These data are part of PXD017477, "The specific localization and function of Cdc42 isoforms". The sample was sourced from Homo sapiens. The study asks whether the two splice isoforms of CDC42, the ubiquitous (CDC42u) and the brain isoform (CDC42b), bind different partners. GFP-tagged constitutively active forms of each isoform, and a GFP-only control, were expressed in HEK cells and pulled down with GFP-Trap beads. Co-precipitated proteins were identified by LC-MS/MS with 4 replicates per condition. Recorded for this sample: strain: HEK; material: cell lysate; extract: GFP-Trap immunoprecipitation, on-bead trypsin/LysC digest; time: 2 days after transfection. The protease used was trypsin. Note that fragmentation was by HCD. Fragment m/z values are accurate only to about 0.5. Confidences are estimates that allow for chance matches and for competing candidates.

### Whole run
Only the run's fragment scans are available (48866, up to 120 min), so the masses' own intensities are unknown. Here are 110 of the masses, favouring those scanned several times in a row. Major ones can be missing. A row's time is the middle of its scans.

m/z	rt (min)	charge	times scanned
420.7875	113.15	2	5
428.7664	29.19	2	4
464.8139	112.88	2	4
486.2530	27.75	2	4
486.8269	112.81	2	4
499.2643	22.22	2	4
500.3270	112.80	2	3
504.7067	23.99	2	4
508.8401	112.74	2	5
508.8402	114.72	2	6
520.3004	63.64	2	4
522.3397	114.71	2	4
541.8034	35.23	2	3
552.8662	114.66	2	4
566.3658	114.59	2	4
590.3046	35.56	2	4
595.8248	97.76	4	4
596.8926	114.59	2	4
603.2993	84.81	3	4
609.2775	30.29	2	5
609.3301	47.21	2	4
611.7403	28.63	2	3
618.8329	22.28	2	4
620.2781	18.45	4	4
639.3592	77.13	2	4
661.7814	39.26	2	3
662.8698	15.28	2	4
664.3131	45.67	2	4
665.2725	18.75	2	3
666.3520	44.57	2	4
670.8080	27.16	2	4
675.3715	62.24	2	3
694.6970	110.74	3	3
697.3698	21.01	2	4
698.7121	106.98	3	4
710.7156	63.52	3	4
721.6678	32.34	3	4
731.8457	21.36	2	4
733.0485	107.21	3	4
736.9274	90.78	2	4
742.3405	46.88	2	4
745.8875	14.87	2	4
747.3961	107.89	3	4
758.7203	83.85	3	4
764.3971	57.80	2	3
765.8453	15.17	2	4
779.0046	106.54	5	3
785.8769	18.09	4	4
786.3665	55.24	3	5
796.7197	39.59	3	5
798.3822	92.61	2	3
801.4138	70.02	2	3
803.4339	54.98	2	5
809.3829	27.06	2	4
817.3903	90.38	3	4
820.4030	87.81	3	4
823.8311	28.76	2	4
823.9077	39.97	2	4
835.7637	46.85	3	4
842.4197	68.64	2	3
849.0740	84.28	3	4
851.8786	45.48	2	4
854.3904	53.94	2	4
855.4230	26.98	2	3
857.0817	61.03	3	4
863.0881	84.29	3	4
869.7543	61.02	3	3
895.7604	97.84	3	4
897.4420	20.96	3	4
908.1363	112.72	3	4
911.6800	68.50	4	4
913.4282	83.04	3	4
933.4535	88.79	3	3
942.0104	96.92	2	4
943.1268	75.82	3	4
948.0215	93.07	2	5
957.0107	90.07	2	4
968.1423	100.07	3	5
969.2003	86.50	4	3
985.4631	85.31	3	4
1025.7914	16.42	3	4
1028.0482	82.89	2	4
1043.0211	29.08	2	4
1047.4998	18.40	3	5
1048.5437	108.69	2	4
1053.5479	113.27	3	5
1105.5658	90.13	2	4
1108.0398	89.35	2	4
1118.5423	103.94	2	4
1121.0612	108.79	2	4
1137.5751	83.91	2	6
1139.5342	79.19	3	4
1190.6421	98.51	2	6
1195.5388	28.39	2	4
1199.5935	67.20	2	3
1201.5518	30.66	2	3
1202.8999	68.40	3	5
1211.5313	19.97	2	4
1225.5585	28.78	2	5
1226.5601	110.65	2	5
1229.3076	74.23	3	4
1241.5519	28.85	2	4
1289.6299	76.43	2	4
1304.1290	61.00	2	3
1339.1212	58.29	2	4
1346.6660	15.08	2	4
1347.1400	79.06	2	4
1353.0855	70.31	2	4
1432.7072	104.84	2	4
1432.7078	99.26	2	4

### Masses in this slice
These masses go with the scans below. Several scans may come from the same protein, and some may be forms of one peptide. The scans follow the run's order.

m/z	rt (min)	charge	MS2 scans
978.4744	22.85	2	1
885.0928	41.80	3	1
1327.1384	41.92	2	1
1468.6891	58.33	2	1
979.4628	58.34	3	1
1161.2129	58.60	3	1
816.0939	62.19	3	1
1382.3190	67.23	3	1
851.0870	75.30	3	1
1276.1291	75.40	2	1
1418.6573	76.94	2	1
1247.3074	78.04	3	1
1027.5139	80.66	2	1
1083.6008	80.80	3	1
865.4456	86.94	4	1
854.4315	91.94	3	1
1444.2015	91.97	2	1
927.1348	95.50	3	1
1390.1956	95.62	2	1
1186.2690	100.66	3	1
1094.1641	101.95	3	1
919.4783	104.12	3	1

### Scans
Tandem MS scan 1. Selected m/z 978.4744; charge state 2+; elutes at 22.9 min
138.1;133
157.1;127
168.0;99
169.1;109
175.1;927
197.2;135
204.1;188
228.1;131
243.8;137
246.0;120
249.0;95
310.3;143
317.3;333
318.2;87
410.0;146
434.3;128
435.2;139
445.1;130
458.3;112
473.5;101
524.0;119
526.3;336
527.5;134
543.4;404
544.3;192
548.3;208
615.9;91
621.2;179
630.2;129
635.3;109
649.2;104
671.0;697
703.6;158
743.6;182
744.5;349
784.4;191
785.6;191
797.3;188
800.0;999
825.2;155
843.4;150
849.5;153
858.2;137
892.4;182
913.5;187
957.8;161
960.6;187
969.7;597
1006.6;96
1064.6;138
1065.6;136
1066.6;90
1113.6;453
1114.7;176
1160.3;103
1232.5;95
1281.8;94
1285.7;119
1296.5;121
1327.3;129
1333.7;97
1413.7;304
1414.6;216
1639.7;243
Best candidate: LEDEEARGSGGAGALPEAAR, probability 99%
Protein: tRNA (guanosine(18)-2'-O)-methyltransferase TARBP1 (TARBP1, Q13395)
Peak identities: 175.1 (y1) | 317.3 (y3) | 543.4 (y5) | 784.4 (y8) | 1113.6 (y13) | 671.0 (y15(2+)) | 800.0 (y17(2+)) | 843.4 (b7) | 1413.7 (b15) | 1639.7 (b17) | 157.1 (y1-18) | 228.1 (y2-18) | 526.3 (y5-17) | 544.3 (y5 isotope) | 1114.7 (y13 isotope) | 1414.6 (b15 isotope)

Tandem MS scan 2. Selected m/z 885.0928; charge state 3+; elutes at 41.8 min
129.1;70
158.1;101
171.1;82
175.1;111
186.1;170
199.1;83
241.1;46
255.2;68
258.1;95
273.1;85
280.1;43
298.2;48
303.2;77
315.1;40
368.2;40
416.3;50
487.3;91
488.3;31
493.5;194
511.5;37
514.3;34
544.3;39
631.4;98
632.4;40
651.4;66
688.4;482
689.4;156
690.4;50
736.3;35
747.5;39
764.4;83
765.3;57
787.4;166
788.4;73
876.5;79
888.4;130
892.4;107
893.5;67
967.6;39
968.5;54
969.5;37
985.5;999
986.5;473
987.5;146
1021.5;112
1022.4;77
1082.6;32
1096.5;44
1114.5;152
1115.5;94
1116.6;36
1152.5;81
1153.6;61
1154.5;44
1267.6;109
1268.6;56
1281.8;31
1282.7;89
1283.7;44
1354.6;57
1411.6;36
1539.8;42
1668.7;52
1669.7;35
Best candidate: NASIQHLQEMDSGQEPTVGSQIQR, probability 99%
Protein: tRNA (guanosine(18)-2'-O)-methyltransferase TARBP1 (TARBP1, Q13395)
Peak identities: 175.1 (y1) | 303.2 (y2) | 416.3 (y3) | 544.3 (y4) | 631.4 (y5) | 688.4 (y6) | 787.4 (y7) | 888.4 (y8) | 985.5 (y9) | 493.5 (y9(2+)) | 1114.5 (y10) | 186.1 (b2) | 273.1 (b3) | 514.3 (b5) | 651.4 (b6) | 764.4 (b7) | 892.4 (b8) | 1021.5 (b9) | 511.5 (b9(2+)) | 1152.5 (b10) | 1267.6 (b11) | 1354.6 (b12) | 1411.6 (b13) | 1539.8 (b14) | 1668.7 (b15) | 967.6 (y9-18) | 968.5 (y9-17) | 1096.5 (y10-18) | 1282.7 (y12-17) | 255.2 (b3-18) | 368.2 (b4-18) | 747.5 (b7-17) | 158.1 (a2 or y1-17) | 632.4 (y5 isotope) | 689.4 (y6 isotope) | 788.4 (y7 isotope) | 893.5 (b8 isotope) | 969.5 (y9-17 isotope) | 986.5 (y9 isotope) | 1022.4 (b9 isotope) | 1115.5 (y10 isotope) | 1153.6 (b10 isotope) | 1268.6 (b11 isotope) | 1283.7 (y12-17 isotope) | 1669.7 (b15 isotope)

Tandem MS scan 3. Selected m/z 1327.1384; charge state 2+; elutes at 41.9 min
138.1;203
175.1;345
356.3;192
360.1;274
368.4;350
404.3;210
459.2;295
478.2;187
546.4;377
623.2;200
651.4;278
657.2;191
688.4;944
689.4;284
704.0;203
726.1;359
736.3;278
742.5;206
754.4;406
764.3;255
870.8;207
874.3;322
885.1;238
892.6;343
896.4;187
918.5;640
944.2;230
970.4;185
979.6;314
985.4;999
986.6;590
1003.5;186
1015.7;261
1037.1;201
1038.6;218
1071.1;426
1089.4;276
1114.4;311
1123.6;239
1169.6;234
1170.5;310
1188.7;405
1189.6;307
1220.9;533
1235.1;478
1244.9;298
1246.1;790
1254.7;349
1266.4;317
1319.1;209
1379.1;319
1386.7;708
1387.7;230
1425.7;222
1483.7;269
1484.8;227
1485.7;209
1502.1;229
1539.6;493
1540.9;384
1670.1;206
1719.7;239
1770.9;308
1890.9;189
Same neutral mass as scan 2, at another charge and at about the same time. Recurring here: that scan's b6, b7, b8, b14, y1, y6, y9 and y10.
Best candidate: NASIQHLQEMDSGQEPTVGSQIQR, probability 90%
Protein: tRNA (guanosine(18)-2'-O)-methyltransferase TARBP1 (TARBP1, Q13395)
Peak identities: 175.1 (y1) | 688.4 (y6) | 985.4 (y9) | 1114.4 (y10) | 1386.7 (y13) | 1235.1 (y22(2+)) | 651.4 (b6) | 764.3 (b7) | 892.6 (b8) | 1539.6 (b14) | 1483.7 (y14-18) | 742.5 (y14-18(2+)) | 1003.5 (b9-18) | 623.2 (a6) | 736.3 (a7) | 689.4 (y6 isotope) | 986.6 (y9 isotope) | 1387.7 (y13 isotope) | 1484.8 (y14-18 isotope)

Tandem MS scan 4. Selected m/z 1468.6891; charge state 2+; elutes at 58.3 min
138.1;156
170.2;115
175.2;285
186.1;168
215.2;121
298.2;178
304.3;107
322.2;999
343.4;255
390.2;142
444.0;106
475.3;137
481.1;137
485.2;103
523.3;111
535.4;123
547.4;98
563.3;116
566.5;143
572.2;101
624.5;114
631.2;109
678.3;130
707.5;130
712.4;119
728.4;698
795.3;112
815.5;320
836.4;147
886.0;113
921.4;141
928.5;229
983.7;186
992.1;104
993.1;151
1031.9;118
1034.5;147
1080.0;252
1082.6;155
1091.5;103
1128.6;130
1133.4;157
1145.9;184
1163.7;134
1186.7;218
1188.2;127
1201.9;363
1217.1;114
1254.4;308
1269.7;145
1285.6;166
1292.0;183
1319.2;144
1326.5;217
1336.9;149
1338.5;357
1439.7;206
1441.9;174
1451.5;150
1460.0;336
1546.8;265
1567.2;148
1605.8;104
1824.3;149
Best candidate: GQVTLYEHNNELVTGSSYESPPPDFR, probability 90%
Protein: Aladin (AAAS, Q9NRG9)
Peak identities: 175.2 (y1) | 322.2 (y2) | 631.2 (y5) | 728.4 (y6) | 815.5 (y7) | 1338.5 (y12) | 1439.7 (y13) | 186.1 (b2) | 928.5 (b8) | 1285.6 (b11) | 1201.9 (b22(2+)) | 304.3 (y2-18) | 1128.6 (a10) | 1460.0 (p-18(2+))

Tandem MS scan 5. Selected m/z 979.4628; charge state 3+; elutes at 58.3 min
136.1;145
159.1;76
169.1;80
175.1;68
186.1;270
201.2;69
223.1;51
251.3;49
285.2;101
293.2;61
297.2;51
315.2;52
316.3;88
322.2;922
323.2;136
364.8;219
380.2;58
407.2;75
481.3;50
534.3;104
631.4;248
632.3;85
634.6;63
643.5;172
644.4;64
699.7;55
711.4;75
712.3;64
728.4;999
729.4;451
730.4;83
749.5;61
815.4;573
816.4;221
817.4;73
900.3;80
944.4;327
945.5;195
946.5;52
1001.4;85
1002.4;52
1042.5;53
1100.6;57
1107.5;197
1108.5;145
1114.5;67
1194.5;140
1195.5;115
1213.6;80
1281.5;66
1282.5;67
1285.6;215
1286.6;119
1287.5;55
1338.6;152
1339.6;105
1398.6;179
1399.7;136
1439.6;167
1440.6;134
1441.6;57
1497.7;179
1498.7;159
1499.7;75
The same neutral mass as scan 4, in a different charge state and at about the same time. Shared peaks include that scan's b11, y1, y2, y5, y6, y7, y12 and y13.
Best candidate: GQVTLYEHNNELVTGSSYESPPPDFR, probability 99%
Protein: Aladin (AAAS, Q9NRG9)
Peak identities: 175.1 (y1) | 322.2 (y2) | 534.3 (y4) | 631.4 (y5) | 316.3 (y5(2+)) | 728.4 (y6) | 364.8 (y6(2+)) | 815.4 (y7) | 944.4 (y8) | 1107.5 (y9) | 1194.5 (y10) | 1281.5 (y11) | 1338.6 (y12) | 1439.6 (y13) | 186.1 (b2) | 285.2 (b3) | 1042.5 (b9) | 1285.6 (b11) | 643.5 (b11(2+)) | 1398.6 (b12) | 1497.7 (b13) | 749.5 (b13(2+)) | 169.1 (b2-17) | 481.3 (b5-18) | 136.1 (imm(Y)) | 632.3 (y5 isotope) | 729.4 (y6 isotope) | 816.4 (y7 isotope) | 945.5 (y8 isotope) | 1108.5 (y9 isotope) | 1195.5 (y10 isotope) | 1286.6 (b11 isotope) | 1339.6 (y12 isotope) | 1399.7 (b12 isotope) | 1440.6 (y13 isotope) | 1498.7 (b13 isotope)

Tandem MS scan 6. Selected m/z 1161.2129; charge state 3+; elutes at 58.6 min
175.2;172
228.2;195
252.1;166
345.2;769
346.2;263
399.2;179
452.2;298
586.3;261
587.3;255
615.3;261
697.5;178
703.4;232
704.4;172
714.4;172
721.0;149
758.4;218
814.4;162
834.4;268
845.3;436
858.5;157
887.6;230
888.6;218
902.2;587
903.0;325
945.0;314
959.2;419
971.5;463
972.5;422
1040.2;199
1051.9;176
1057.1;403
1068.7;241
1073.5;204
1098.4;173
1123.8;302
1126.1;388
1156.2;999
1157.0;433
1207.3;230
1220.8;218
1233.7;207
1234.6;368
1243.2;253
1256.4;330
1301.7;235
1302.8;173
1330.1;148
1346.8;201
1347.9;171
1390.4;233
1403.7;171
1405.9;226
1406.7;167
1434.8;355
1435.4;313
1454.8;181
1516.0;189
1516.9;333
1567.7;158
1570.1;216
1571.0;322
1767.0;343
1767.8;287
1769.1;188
Best candidate: DAQHYGGWEHRDVHNIYGLYVHMATADGLR, probability 90%
Protein: Neutral alpha-glucosidase AB (GANAB, Q14697)
Peak identities: 175.2 (y1) | 345.2 (y3) | 703.4 (y7) | 834.4 (y8) | 971.5 (y9) | 1233.7 (y11) | 1346.8 (y12) | 1403.7 (y13) | 1073.5 (y19(2+)) | 1405.9 (y24(2+)) | 1516.0 (y26(2+)) | 452.2 (b4) | 845.3 (b14(2+)) | 902.2 (b15(2+)) | 1040.2 (b17(2+)) | 1068.7 (b18(2+)) | 1256.4 (b21(2+)) | 1390.4 (b23(2+)) | 615.3 (b5 or y6-17) | 1347.9 (y12 isotope)

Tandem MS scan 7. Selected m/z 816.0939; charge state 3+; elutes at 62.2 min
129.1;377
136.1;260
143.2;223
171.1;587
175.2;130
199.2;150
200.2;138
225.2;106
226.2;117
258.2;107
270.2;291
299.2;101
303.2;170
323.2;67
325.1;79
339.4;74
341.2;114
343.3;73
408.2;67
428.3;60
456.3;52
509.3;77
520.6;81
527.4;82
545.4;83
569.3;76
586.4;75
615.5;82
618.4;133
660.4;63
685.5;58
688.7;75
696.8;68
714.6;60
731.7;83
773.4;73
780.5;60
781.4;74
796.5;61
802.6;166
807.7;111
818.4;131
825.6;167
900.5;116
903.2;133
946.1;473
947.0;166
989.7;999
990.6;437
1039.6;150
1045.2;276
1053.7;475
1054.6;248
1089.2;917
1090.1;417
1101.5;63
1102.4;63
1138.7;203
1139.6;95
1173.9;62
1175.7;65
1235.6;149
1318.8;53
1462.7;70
Best candidate: VAVAQSSSLNLFANRDVELEQR, probability 99%
Protein: Protein DOP1A (DOP1A, Q5JWR5)
Peak identities: 175.2 (y1) | 303.2 (y2) | 545.4 (y4) | 773.4 (y6) | 688.7 (y11(2+)) | 802.6 (y13(2+)) | 946.1 (y16(2+)) | 989.7 (y17(2+)) | 1053.7 (y18(2+)) | 1089.2 (y19(2+)) | 1138.7 (y20(2+)) | 171.1 (b2) | 270.2 (b3) | 341.2 (b4) | 323.2 (b4-18) | 143.2 (a2) | 615.5 (y10(2+) or a7)

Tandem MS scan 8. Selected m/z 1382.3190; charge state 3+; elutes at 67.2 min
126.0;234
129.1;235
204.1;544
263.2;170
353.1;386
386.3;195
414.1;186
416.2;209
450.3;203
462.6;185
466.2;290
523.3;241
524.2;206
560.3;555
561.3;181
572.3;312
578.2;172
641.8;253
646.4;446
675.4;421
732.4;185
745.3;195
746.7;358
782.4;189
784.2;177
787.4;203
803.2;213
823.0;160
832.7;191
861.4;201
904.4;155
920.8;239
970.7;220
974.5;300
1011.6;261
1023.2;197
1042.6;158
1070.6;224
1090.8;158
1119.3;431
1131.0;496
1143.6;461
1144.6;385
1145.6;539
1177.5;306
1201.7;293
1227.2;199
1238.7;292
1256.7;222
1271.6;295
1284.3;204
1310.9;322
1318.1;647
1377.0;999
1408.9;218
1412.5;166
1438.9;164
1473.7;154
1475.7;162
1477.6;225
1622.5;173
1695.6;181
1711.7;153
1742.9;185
Best candidate: TNHIGHTGYLNTVTVSPDGSLCASGGKDGQ[+0.9840]AMLWDLNEGK, probability 40%; or TNHIGHTGYLNTVTVSPDGSLCASGGKDGQAMLWDLNEGK isolated at M+1, probability 20%
Protein: Small ribosomal subunit protein RACK1 (RACK1, P63244), if the peptide is right
Peak identities, taking the likeliest candidate: 204.1 (y2) | 560.3 (y5) | 675.4 (y6) | 861.4 (y7) | 974.5 (y8) | 1477.6 (y13) | 1090.8 (y21(2+)) | 1119.3 (y22(2+)) | 746.7 (y22(3+)) | 1177.5 (y23(2+)) | 1310.9 (y38(3+)) | 353.1 (b3) | 466.2 (b4) | 523.3 (b5) | 1271.6 (b37(3+)) | 129.1 (y1-18) | 561.3 (y5 isotope)

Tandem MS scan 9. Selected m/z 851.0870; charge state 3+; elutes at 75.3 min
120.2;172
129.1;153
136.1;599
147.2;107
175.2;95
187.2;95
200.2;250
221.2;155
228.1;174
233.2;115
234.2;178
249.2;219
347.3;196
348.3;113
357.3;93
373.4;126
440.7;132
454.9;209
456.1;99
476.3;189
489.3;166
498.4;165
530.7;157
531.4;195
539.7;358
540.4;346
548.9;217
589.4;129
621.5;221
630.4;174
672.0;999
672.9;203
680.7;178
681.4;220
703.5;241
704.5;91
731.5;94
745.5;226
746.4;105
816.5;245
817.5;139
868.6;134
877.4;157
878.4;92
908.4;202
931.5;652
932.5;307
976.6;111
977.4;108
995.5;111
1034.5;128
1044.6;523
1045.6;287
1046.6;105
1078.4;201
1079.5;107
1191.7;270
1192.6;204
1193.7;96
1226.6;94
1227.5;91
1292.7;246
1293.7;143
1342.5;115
Best candidate: NLQHHDYSTYTFLDLNLELSK, probability 99%
Protein: Isoform 2 of NADH dehydrogenase [ubiquinone] flavoprotein 3, mitochondrial (NDUFV3, P56181-2) (or a close relative)
Peak identities: 147.2 (y1) | 234.2 (y2) | 347.3 (y3) | 476.3 (y4) | 589.4 (y5) | 703.5 (y6) | 816.5 (y7) | 931.5 (y8) | 1044.6 (y9) | 1191.7 (y10) | 1292.7 (y11) | 228.1 (b2) | 373.4 (b6(2+)) | 908.4 (b7) | 454.9 (b7(2+)) | 995.5 (b8) | 498.4 (b8(2+)) | 548.9 (b9(2+)) | 868.6 (b14(2+)) | 129.1 (y1-18) | 1078.4 (b9-18) | 539.7 (b9-18(2+)) | 621.5 (b10-18(2+)) | 672.0 (b11-18(2+)) | 200.2 (a2) | 630.4 (b5 or b10(2+)) | 745.5 (b12-18(2+) or b6) | 120.2 (imm(F)) | 136.1 (imm(Y)) | 704.5 (y6 isotope) | 817.5 (y7 isotope) | 932.5 (y8 isotope) | 1045.6 (y9 isotope) | 1192.6 (y10 isotope) | 1293.7 (y11 isotope)

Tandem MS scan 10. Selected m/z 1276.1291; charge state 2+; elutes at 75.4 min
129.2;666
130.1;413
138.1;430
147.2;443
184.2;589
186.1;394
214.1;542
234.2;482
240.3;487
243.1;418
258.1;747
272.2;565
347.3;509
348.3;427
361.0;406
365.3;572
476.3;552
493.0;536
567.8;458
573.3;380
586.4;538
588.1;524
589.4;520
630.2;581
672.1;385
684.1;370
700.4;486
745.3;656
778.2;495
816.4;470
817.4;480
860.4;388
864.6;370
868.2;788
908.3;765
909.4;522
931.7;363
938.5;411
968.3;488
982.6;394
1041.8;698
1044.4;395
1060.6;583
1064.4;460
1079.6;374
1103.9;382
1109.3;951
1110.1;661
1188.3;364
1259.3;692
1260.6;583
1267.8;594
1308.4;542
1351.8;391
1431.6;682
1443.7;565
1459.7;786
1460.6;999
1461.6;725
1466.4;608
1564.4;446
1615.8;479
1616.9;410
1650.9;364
Same neutral mass as scan 9, in a different charge state and at about the same time. The peaks in common include that scan's y1, y2, y3, y4, y5, y7, y8 and y9.
Best candidate: NLQHHDYSTYTFLDLNLELSK, probability 99%
Protein: Isoform 2 of NADH dehydrogenase [ubiquinone] flavoprotein 3, mitochondrial (NDUFV3, P56181-2) (or a close relative)
Peak identities: 147.2 (y1) | 234.2 (y2) | 347.3 (y3) | 476.3 (y4) | 589.4 (y5) | 816.4 (y7) | 931.7 (y8) | 1044.4 (y9) | 493.0 (b4) | 630.2 (b5) | 745.3 (b6) | 908.3 (b7) | 909.4 (b7 isotope)

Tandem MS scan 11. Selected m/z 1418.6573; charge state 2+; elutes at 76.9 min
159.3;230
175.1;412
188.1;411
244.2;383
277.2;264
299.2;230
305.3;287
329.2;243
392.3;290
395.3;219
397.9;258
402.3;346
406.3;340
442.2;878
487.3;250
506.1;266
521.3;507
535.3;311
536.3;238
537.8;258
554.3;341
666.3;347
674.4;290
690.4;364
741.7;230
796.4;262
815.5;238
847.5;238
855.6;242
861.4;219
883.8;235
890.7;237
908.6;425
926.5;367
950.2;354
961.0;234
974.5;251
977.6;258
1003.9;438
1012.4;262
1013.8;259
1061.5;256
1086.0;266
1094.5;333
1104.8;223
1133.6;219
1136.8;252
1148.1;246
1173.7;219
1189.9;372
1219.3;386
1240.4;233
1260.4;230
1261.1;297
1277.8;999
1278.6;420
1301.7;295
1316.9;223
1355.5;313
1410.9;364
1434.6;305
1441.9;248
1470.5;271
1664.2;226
Best candidate: RAVDFQEAQSYADDNSLLFMETSAK, probability 90%
Protein: Ras-related protein Rab-5A (RAB5A, P20339)
Peak identities: 305.3 (y3) | 406.3 (y4) | 535.3 (y5) | 666.3 (y6) | 926.5 (y8) | 1355.5 (y12) | 442.2 (b4) | 1086.0 (b19(2+)) | 796.4 (y7-17) | 299.2 (a3)

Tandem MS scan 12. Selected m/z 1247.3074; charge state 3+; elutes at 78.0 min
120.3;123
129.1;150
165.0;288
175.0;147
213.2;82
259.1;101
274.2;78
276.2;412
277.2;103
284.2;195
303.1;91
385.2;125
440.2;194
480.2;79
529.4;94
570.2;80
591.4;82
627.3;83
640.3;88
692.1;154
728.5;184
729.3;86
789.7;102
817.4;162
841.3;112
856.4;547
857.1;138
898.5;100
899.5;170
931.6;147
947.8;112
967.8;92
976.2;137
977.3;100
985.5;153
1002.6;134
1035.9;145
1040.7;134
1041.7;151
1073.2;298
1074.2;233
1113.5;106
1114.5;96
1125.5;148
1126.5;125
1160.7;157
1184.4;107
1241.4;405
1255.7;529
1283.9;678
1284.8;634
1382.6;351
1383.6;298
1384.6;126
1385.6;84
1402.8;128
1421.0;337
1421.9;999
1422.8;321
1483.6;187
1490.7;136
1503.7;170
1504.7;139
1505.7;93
Best candidate: RVYATILNAGTNTDGFKEQGVTFPSGDIQEQLIR isolated at M+1, probability 85%
Protein: Fatty acid synthase (FASN, P49327)
Peak identities: 175.0 (y1) | 529.4 (y4) | 899.5 (y7) | 1255.7 (y11) | 1402.8 (y12) | 1503.7 (y13) | 1125.5 (y20(2+)) | 591.4 (b5) | 817.4 (b7) | 931.6 (b8) | 1002.6 (b9) | 1160.7 (b11) | 1490.7 (b14) | 1040.7 (b19(2+)) | 1421.0 (b27(2+)) | 947.8 (b27(3+)) | 640.3 (y5-18) | 985.5 (b9-17) | 129.1 (a1 or b2(2+)) | 1504.7 (y13 isotope)

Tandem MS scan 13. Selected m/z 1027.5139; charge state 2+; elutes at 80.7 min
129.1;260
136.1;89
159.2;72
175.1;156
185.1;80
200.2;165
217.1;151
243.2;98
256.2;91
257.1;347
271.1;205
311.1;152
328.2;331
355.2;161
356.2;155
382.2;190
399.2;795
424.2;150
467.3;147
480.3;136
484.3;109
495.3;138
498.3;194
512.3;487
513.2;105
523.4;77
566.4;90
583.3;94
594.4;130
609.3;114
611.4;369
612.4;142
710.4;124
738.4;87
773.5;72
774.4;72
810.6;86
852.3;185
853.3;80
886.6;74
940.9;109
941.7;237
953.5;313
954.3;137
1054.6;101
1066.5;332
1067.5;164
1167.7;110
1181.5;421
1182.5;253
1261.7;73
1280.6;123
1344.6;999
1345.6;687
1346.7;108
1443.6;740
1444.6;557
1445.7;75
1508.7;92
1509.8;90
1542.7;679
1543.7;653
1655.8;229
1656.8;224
Best candidate: GAQAAIVVYDITNEESFAR, probability 99%
Protein: Ras-related protein Rab-5A (RAB5A, P20339)
Peak identities: 175.1 (y1) | 480.3 (y4) | 609.3 (y5) | 738.4 (y6) | 852.3 (y7) | 953.5 (y8) | 1066.5 (y9) | 1181.5 (y10) | 1344.6 (y11) | 1443.6 (y12) | 1542.7 (y13) | 1655.8 (y14) | 129.1 (b2) | 257.1 (b3) | 328.2 (b4) | 399.2 (b5) | 512.3 (b6) | 611.4 (b7) | 710.4 (b8) | 1445.7 (b14) | 311.1 (b4-17) | 382.2 (b5-17) | 495.3 (b6-17) | 594.4 (b7-17) | 484.3 (a6) | 583.3 (a7) | 136.1 (imm(Y)) | 513.2 (b6 isotope) | 612.4 (b7 isotope) | 853.3 (y7 isotope) | 954.3 (y8 isotope) | 1067.5 (y9 isotope) | 1182.5 (y10 isotope) | 1345.6 (y11 isotope) | 1444.6 (y12 isotope) | 1543.7 (y13 isotope) | 1656.8 (y14 isotope)

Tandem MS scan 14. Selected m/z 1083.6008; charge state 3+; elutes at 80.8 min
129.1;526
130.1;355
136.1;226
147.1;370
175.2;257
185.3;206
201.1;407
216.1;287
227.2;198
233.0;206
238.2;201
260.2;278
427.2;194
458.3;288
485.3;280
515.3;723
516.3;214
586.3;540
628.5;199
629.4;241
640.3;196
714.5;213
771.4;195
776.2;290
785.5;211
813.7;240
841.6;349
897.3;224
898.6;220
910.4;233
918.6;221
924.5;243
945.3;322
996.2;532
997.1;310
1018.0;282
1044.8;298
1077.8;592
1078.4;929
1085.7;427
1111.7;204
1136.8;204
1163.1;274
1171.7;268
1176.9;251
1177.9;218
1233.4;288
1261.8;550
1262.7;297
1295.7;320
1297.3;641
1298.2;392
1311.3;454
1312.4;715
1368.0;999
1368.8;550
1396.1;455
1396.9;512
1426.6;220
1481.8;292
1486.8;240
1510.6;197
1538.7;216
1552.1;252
Best candidate: ILLANRNEVFHREIISEMGELGVLGPTIK, probability 90%
Protein: Glutaryl-CoA dehydrogenase, mitochondrial (GCDH, Q92947)
Peak identities: 147.1 (y1) | 260.2 (y2) | 458.3 (y4) | 515.3 (y5) | 628.5 (y6) | 897.3 (y9) | 1163.1 (y21(2+)) | 227.2 (b2) | 924.5 (b8) | 910.4 (b15(2+)) | 1018.0 (b17(2+)) | 1176.9 (b20(2+)) | 1233.4 (b21(2+)) | 1261.8 (b22(2+)) | 841.6 (b22(3+)) | 1311.3 (b23(2+)) | 1368.0 (b24(2+)) | 1396.1 (b25(2+)) | 1552.1 (b28(2+)) | 129.1 (y1-18) | 1486.8 (b27-17(2+) or b27-18(2+)) | 1077.8 (p-18(3+)) | 516.3 (y5 isotope)

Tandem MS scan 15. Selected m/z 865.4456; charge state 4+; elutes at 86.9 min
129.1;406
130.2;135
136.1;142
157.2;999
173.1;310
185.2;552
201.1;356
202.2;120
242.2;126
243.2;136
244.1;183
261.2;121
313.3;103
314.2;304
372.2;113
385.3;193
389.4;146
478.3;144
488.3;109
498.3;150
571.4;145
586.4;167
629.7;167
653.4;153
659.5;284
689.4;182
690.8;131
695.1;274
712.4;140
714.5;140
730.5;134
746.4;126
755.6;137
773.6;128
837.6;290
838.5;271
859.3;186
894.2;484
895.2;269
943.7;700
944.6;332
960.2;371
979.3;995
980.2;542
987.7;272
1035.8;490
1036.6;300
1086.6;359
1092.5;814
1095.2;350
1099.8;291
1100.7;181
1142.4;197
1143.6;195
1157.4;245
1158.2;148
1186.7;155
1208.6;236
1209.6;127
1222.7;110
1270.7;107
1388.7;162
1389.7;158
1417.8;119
Best candidate: AIEALKEFNEDGALAVLQQFKDSDLSHVQNK isolated at M+1, probability 80%
Protein: Heterogeneous nuclear ribonucleoprotein Q (SYNCRIP, O60506), if the peptide is right
Peak identities: 261.2 (y2) | 389.4 (y3) | 488.3 (y4) | 313.3 (y5(2+)) | 712.4 (y6) | 1142.4 (y10) | 1270.7 (y11) | 1417.8 (y12) | 773.6 (y13(2+)) | 837.6 (y14(2+)) | 894.2 (y15(2+)) | 943.7 (y16(2+)) | 629.7 (y16(3+)) | 979.3 (y17(2+)) | 653.4 (y17(3+)) | 1035.8 (y18(2+)) | 690.8 (y18(3+)) | 714.5 (y19(3+)) | 1099.8 (y20(2+)) | 1157.4 (y21(2+)) | 987.7 (y26(3+)) | 185.2 (b2) | 314.2 (b3) | 385.3 (b4) | 498.3 (b5) | 755.6 (b7) | 659.5 (b12(2+)) | 1388.7 (b13) | 695.1 (b13(2+)) | 129.1 (y1-18) | 243.2 (y2-18) | 244.1 (y2-17) | 372.2 (y3-17) | 157.2 (a2) | 1389.7 (b13 isotope)

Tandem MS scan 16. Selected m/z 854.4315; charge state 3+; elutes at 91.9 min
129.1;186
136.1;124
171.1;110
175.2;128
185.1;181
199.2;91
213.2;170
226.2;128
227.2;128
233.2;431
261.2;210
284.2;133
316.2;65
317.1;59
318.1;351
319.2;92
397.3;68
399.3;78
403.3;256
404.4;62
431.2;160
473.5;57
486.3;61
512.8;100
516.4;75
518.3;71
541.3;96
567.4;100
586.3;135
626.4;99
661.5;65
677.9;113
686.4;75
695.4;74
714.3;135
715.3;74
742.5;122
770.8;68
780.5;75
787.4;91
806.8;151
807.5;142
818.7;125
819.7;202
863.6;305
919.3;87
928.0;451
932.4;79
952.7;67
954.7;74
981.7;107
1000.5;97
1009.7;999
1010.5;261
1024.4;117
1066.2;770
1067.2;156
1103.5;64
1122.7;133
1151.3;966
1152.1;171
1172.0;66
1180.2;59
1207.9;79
Best candidate: FLGLLYELEENTDKAVECYRR, probability 90%
Protein: E3 SUMO-protein ligase RanBP2 (RANBP2, P49792)
Peak identities: 175.2 (y1) | 1024.4 (y8) | 512.8 (y8(2+)) | 677.9 (y11(2+)) | 742.5 (y12(2+)) | 806.8 (y13(2+)) | 863.6 (y14(2+)) | 928.0 (y15(2+)) | 1009.7 (y16(2+)) | 1066.2 (y17(2+)) | 1122.7 (y18(2+)) | 1151.3 (y19(2+)) | 261.2 (b2) | 318.1 (b3) | 431.2 (b4) | 661.5 (b11(2+)) | 1000.5 (y16-18(2+)) | 233.2 (a2) | 403.3 (a4) | 516.4 (a5) | 136.1 (imm(Y))

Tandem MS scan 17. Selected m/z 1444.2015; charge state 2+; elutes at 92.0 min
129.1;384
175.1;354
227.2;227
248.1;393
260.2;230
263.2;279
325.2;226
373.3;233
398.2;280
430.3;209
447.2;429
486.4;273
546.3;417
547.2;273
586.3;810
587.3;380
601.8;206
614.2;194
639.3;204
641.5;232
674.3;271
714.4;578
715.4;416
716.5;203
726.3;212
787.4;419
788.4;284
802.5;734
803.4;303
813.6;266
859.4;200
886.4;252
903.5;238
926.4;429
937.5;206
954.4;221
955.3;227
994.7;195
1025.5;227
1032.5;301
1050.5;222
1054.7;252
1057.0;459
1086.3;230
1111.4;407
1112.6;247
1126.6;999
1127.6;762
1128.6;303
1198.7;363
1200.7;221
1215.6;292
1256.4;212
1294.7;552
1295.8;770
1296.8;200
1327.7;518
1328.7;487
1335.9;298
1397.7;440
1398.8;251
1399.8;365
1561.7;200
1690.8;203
Best candidate: LLEGDGGPNTGGMGAYCPAPQVSNDLLLK, probability 90%
Protein: Trifunctional purine biosynthetic protein adenosine-3 (GART, P22102)
Peak identities: 260.2 (y2) | 373.3 (y3) | 486.4 (y4) | 802.5 (y7) | 1126.6 (y10) | 1294.7 (y12) | 1397.7 (y13) | 227.2 (b2) | 954.4 (b10) | 1327.7 (b15) | 1690.8 (b18) | 129.1 (y1-18) | 937.5 (b10-17) | 1050.5 (b12-18) | 926.4 (a10) | 803.4 (y7 isotope) | 1127.6 (y10 isotope) | 1328.7 (b15 isotope) | 1398.8 (y13 isotope)

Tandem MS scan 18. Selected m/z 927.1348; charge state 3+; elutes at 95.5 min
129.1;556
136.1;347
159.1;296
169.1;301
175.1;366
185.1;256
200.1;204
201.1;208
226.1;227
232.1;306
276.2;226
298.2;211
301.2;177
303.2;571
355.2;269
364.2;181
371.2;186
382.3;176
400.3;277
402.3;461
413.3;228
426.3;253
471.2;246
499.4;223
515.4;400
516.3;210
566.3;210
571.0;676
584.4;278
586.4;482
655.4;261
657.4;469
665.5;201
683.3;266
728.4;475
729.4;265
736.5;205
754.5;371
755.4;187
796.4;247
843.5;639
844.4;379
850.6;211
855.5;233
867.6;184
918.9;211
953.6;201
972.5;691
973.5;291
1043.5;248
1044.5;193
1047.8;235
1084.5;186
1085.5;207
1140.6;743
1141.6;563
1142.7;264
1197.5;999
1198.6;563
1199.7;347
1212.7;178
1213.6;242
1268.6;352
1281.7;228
Best candidate: VAGTAVALALGGGGDGDEAGPAEDAAALVAGR, probability 99%
Protein: tRNA (guanosine(18)-2'-O)-methyltransferase TARBP1 (TARBP1, Q13395)
Peak identities: 175.1 (y1) | 232.1 (y2) | 303.2 (y3) | 402.3 (y4) | 515.4 (y5) | 586.4 (y6) | 657.4 (y7) | 728.4 (y8) | 843.5 (y9) | 972.5 (y10) | 1043.5 (y11) | 1140.6 (y12) | 571.0 (y12(2+)) | 1197.5 (y13) | 1268.6 (y14) | 400.3 (b5) | 499.4 (b6) | 683.3 (b8) | 754.5 (b9) | 867.6 (b10) | 382.3 (b5-18) | 665.5 (b8-18) | 200.1 (a3) | 301.2 (a4) | 655.4 (a8) | 953.6 (a12) | 729.4 (y8 isotope) | 755.4 (b9 isotope) | 844.4 (y9 isotope) | 973.5 (y10 isotope) | 1044.5 (y11 isotope) | 1141.6 (y12 isotope) | 1198.6 (y13 isotope)

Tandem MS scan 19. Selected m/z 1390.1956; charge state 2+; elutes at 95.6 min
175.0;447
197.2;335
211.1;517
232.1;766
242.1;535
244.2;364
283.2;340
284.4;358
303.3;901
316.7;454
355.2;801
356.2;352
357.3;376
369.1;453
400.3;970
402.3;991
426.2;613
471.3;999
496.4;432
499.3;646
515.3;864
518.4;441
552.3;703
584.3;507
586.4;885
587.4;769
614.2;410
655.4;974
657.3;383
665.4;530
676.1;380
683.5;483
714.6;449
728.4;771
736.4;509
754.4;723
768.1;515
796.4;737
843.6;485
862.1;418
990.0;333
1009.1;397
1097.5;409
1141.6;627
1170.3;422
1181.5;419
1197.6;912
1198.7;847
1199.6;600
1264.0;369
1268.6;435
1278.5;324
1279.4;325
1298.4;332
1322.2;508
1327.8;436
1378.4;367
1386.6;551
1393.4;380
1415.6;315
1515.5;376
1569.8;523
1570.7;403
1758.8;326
Same neutral mass as scan 18, in a different charge state and at about the same time. Recurring here: scan 18's y4, y5, y6, y7, y8, y9, y13 and y14.
Best candidate: VAGTAVALALGGGGDGDEAGPAEDAAALVAGR, probability 99%
Protein: tRNA (guanosine(18)-2'-O)-methyltransferase TARBP1 (TARBP1, Q13395)
Peak identities: 175.0 (y1) | 232.1 (y2) | 303.3 (y3) | 402.3 (y4) | 515.3 (y5) | 586.4 (y6) | 657.3 (y7) | 728.4 (y8) | 843.6 (y9) | 1197.6 (y13) | 1268.6 (y14) | 1569.8 (y17) | 400.3 (b5) | 499.3 (b6) | 683.5 (b8) | 754.4 (b9) | 552.3 (b7-18) | 665.4 (b8-18) | 736.4 (b9-18) | 471.3 (a6) | 655.4 (a8) | 1198.7 (y13 isotope) | 1570.7 (y17 isotope)

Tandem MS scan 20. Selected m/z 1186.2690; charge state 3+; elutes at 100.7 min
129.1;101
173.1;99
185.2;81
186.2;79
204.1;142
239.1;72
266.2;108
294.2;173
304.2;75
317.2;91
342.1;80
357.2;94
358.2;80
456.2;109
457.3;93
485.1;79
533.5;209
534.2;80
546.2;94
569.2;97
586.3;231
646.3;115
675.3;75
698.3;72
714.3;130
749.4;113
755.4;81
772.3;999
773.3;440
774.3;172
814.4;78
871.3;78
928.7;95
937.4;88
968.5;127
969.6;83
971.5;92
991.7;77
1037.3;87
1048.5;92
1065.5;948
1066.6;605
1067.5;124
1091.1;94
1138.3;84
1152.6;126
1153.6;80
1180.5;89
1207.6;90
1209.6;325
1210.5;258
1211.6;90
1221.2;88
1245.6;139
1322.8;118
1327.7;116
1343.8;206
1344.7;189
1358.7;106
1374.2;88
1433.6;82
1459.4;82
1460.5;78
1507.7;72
Best candidate: SICVDQNKPLFITAGLDSFGQIGSPPVPENDIGK, probability 90%
Protein: Cytoplasmic dynein 2 light intermediate chain 1 (DYNC2LI1, Q8TCX1)
Peak identities: 204.1 (y2) | 317.2 (y3) | 546.2 (y5) | 675.3 (y6) | 772.3 (y7) | 968.5 (y9) | 1065.5 (y10) | 533.5 (y10(2+)) | 1152.6 (y11) | 1209.6 (y12) | 1322.8 (y13) | 1507.7 (y15) | 971.5 (y28(3+)) | 304.2 (b3) | 646.3 (b6) | 1245.6 (b11) | 1358.7 (b12) | 1343.8 (b26(2+)) | 129.1 (y1-18) | 755.4 (y7-17) | 1048.5 (y10-17) | 1091.1 (y22-18(2+)) | 1221.2 (y24-18(2+)) | 173.1 (a2) | 1180.5 (p-18(3+)) | 773.3 (y7 isotope) | 969.6 (y9 isotope) | 1066.6 (y10 isotope) | 1153.6 (y11 isotope) | 1210.5 (y12 isotope)

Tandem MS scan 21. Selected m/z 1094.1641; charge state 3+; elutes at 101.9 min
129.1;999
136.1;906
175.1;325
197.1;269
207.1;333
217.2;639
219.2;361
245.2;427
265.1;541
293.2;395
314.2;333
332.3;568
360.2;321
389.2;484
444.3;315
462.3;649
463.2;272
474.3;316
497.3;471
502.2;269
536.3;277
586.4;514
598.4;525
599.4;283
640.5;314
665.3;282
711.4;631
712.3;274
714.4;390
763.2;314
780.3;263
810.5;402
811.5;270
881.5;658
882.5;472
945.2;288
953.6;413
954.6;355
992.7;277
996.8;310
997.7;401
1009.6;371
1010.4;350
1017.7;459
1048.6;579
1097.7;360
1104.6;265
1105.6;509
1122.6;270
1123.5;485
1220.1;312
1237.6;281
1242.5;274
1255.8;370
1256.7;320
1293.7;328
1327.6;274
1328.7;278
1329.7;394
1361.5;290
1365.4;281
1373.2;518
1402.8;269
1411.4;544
Best candidate: YEPFSFADDIGSNNCGYYDLQAVLTHQGR, probability 90%
Protein: Ubiquitin carboxyl-terminal hydrolase 14 (USP14, P54578)
Peak identities: 175.1 (y1) | 360.2 (y3) | 497.3 (y4) | 598.4 (y5) | 711.4 (y6) | 810.5 (y7) | 881.5 (y8) | 1009.6 (y9) | 1122.6 (y10) | 1237.6 (y11) | 1048.6 (y19(2+)) | 1220.1 (y22(2+)) | 1255.8 (y23(2+)) | 293.2 (b2) | 1242.5 (b11) | 665.3 (b12(2+)) | 265.1 (a2) | 136.1 (imm(Y)) | 712.3 (y6 isotope) | 811.5 (y7 isotope) | 882.5 (y8 isotope)

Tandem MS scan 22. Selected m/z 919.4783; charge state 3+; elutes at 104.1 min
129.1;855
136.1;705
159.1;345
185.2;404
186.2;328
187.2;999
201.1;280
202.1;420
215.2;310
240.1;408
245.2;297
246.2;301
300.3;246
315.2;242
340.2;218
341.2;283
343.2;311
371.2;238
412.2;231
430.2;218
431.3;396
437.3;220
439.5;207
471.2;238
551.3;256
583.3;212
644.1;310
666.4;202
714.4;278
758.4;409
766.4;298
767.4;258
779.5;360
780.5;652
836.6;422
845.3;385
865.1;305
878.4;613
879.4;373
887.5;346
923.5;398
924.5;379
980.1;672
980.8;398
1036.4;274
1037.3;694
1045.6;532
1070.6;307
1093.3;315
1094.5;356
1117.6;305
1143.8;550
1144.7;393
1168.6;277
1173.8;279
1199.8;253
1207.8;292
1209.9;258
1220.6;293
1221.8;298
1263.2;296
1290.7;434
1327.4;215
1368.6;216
Best candidate: TIQQTLILANILEACEHMTSDQRK, probability 90%
Protein: Exosome complex component RRP40 (EXOSC3, Q9NQT5)
Peak identities: 431.3 (y3) | 923.5 (y16(2+)) | 980.1 (y17(2+)) | 1036.4 (y18(2+)) | 1093.3 (y19(2+)) | 1143.8 (y20(2+)) | 1207.8 (y21(2+)) | 215.2 (b2) | 343.2 (b3) | 471.2 (b4) | 1209.9 (b11) | 878.4 (b16(2+)) | 129.1 (y1-18) | 780.5 (b7-18) | 187.2 (a2) | 315.2 (a3)

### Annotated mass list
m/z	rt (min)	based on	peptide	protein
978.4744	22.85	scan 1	LEDEEARGSGGAGALPEAAR	TARBP1
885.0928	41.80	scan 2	NASIQHLQEMDSGQEPTVGSQIQR	TARBP1
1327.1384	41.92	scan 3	NASIQHLQEMDSGQEPTVGSQIQR	TARBP1
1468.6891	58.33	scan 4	GQVTLYEHNNELVTGSSYESPPPDFR	AAAS
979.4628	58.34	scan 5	GQVTLYEHNNELVTGSSYESPPPDFR	AAAS
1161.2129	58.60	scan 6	DAQHYGGWEHRDVHNIYGLYVHMATADGLR	GANAB
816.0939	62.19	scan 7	VAVAQSSSLNLFANRDVELEQR	DOP1A
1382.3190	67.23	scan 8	TNHIGHTGYLNTVTVSPDGSLCASGGKDGQ[+0.9840]AMLWDLNEGK (only a guess)	RACK1, if the peptide is right
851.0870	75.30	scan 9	NLQHHDYSTYTFLDLNLELSK	NDUFV3 (or a close relative)
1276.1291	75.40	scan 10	NLQHHDYSTYTFLDLNLELSK	NDUFV3 (or a close relative)
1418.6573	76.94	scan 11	RAVDFQEAQSYADDNSLLFMETSAK	RAB5A
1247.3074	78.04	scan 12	RVYATILNAGTNTDGFKEQGVTFPSGDIQEQLIR isolated at M+1	FASN
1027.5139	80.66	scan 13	GAQAAIVVYDITNEESFAR	RAB5A
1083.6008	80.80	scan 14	ILLANRNEVFHREIISEMGELGVLGPTIK	GCDH
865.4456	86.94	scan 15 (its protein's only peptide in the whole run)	AIEALKEFNEDGALAVLQQFKDSDLSHVQNK isolated at M+1 (uncertain)	SYNCRIP, if the peptide is right (rests on one peptide)
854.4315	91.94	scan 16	FLGLLYELEENTDKAVECYRR	RANBP2
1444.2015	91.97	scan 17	LLEGDGGPNTGGMGAYCPAPQVSNDLLLK	GART
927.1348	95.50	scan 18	VAGTAVALALGGGGDGDEAGPAEDAAALVAGR	TARBP1
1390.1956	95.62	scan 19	VAGTAVALALGGGGDGDEAGPAEDAAALVAGR	TARBP1
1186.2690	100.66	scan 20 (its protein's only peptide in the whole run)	SICVDQNKPLFITAGLDSFGQIGSPPVPENDIGK	DYNC2LI1 (rests on one peptide)
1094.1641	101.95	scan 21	YEPFSFADDIGSNNCGYYDLQAVLTHQGR	USP14
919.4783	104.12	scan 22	TIQQTLILANILEACEHMTSDQRK	EXOSC3

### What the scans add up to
- Scans 1, 2, 3, 18 and 19: 3 peptides of tRNA (guanosine(18)-2'-O)-methyltransferase TARBP1 (TARBP1, Q13395). These scans cover residues 43-62, 163-194 and 785-808 of its 1621 residues.
- Scans 11 and 13: 2 peptides of Ras-related protein Rab-5A (RAB5A, P20339). These scans cover residues 92-110 and 141-165 of its 215 residues.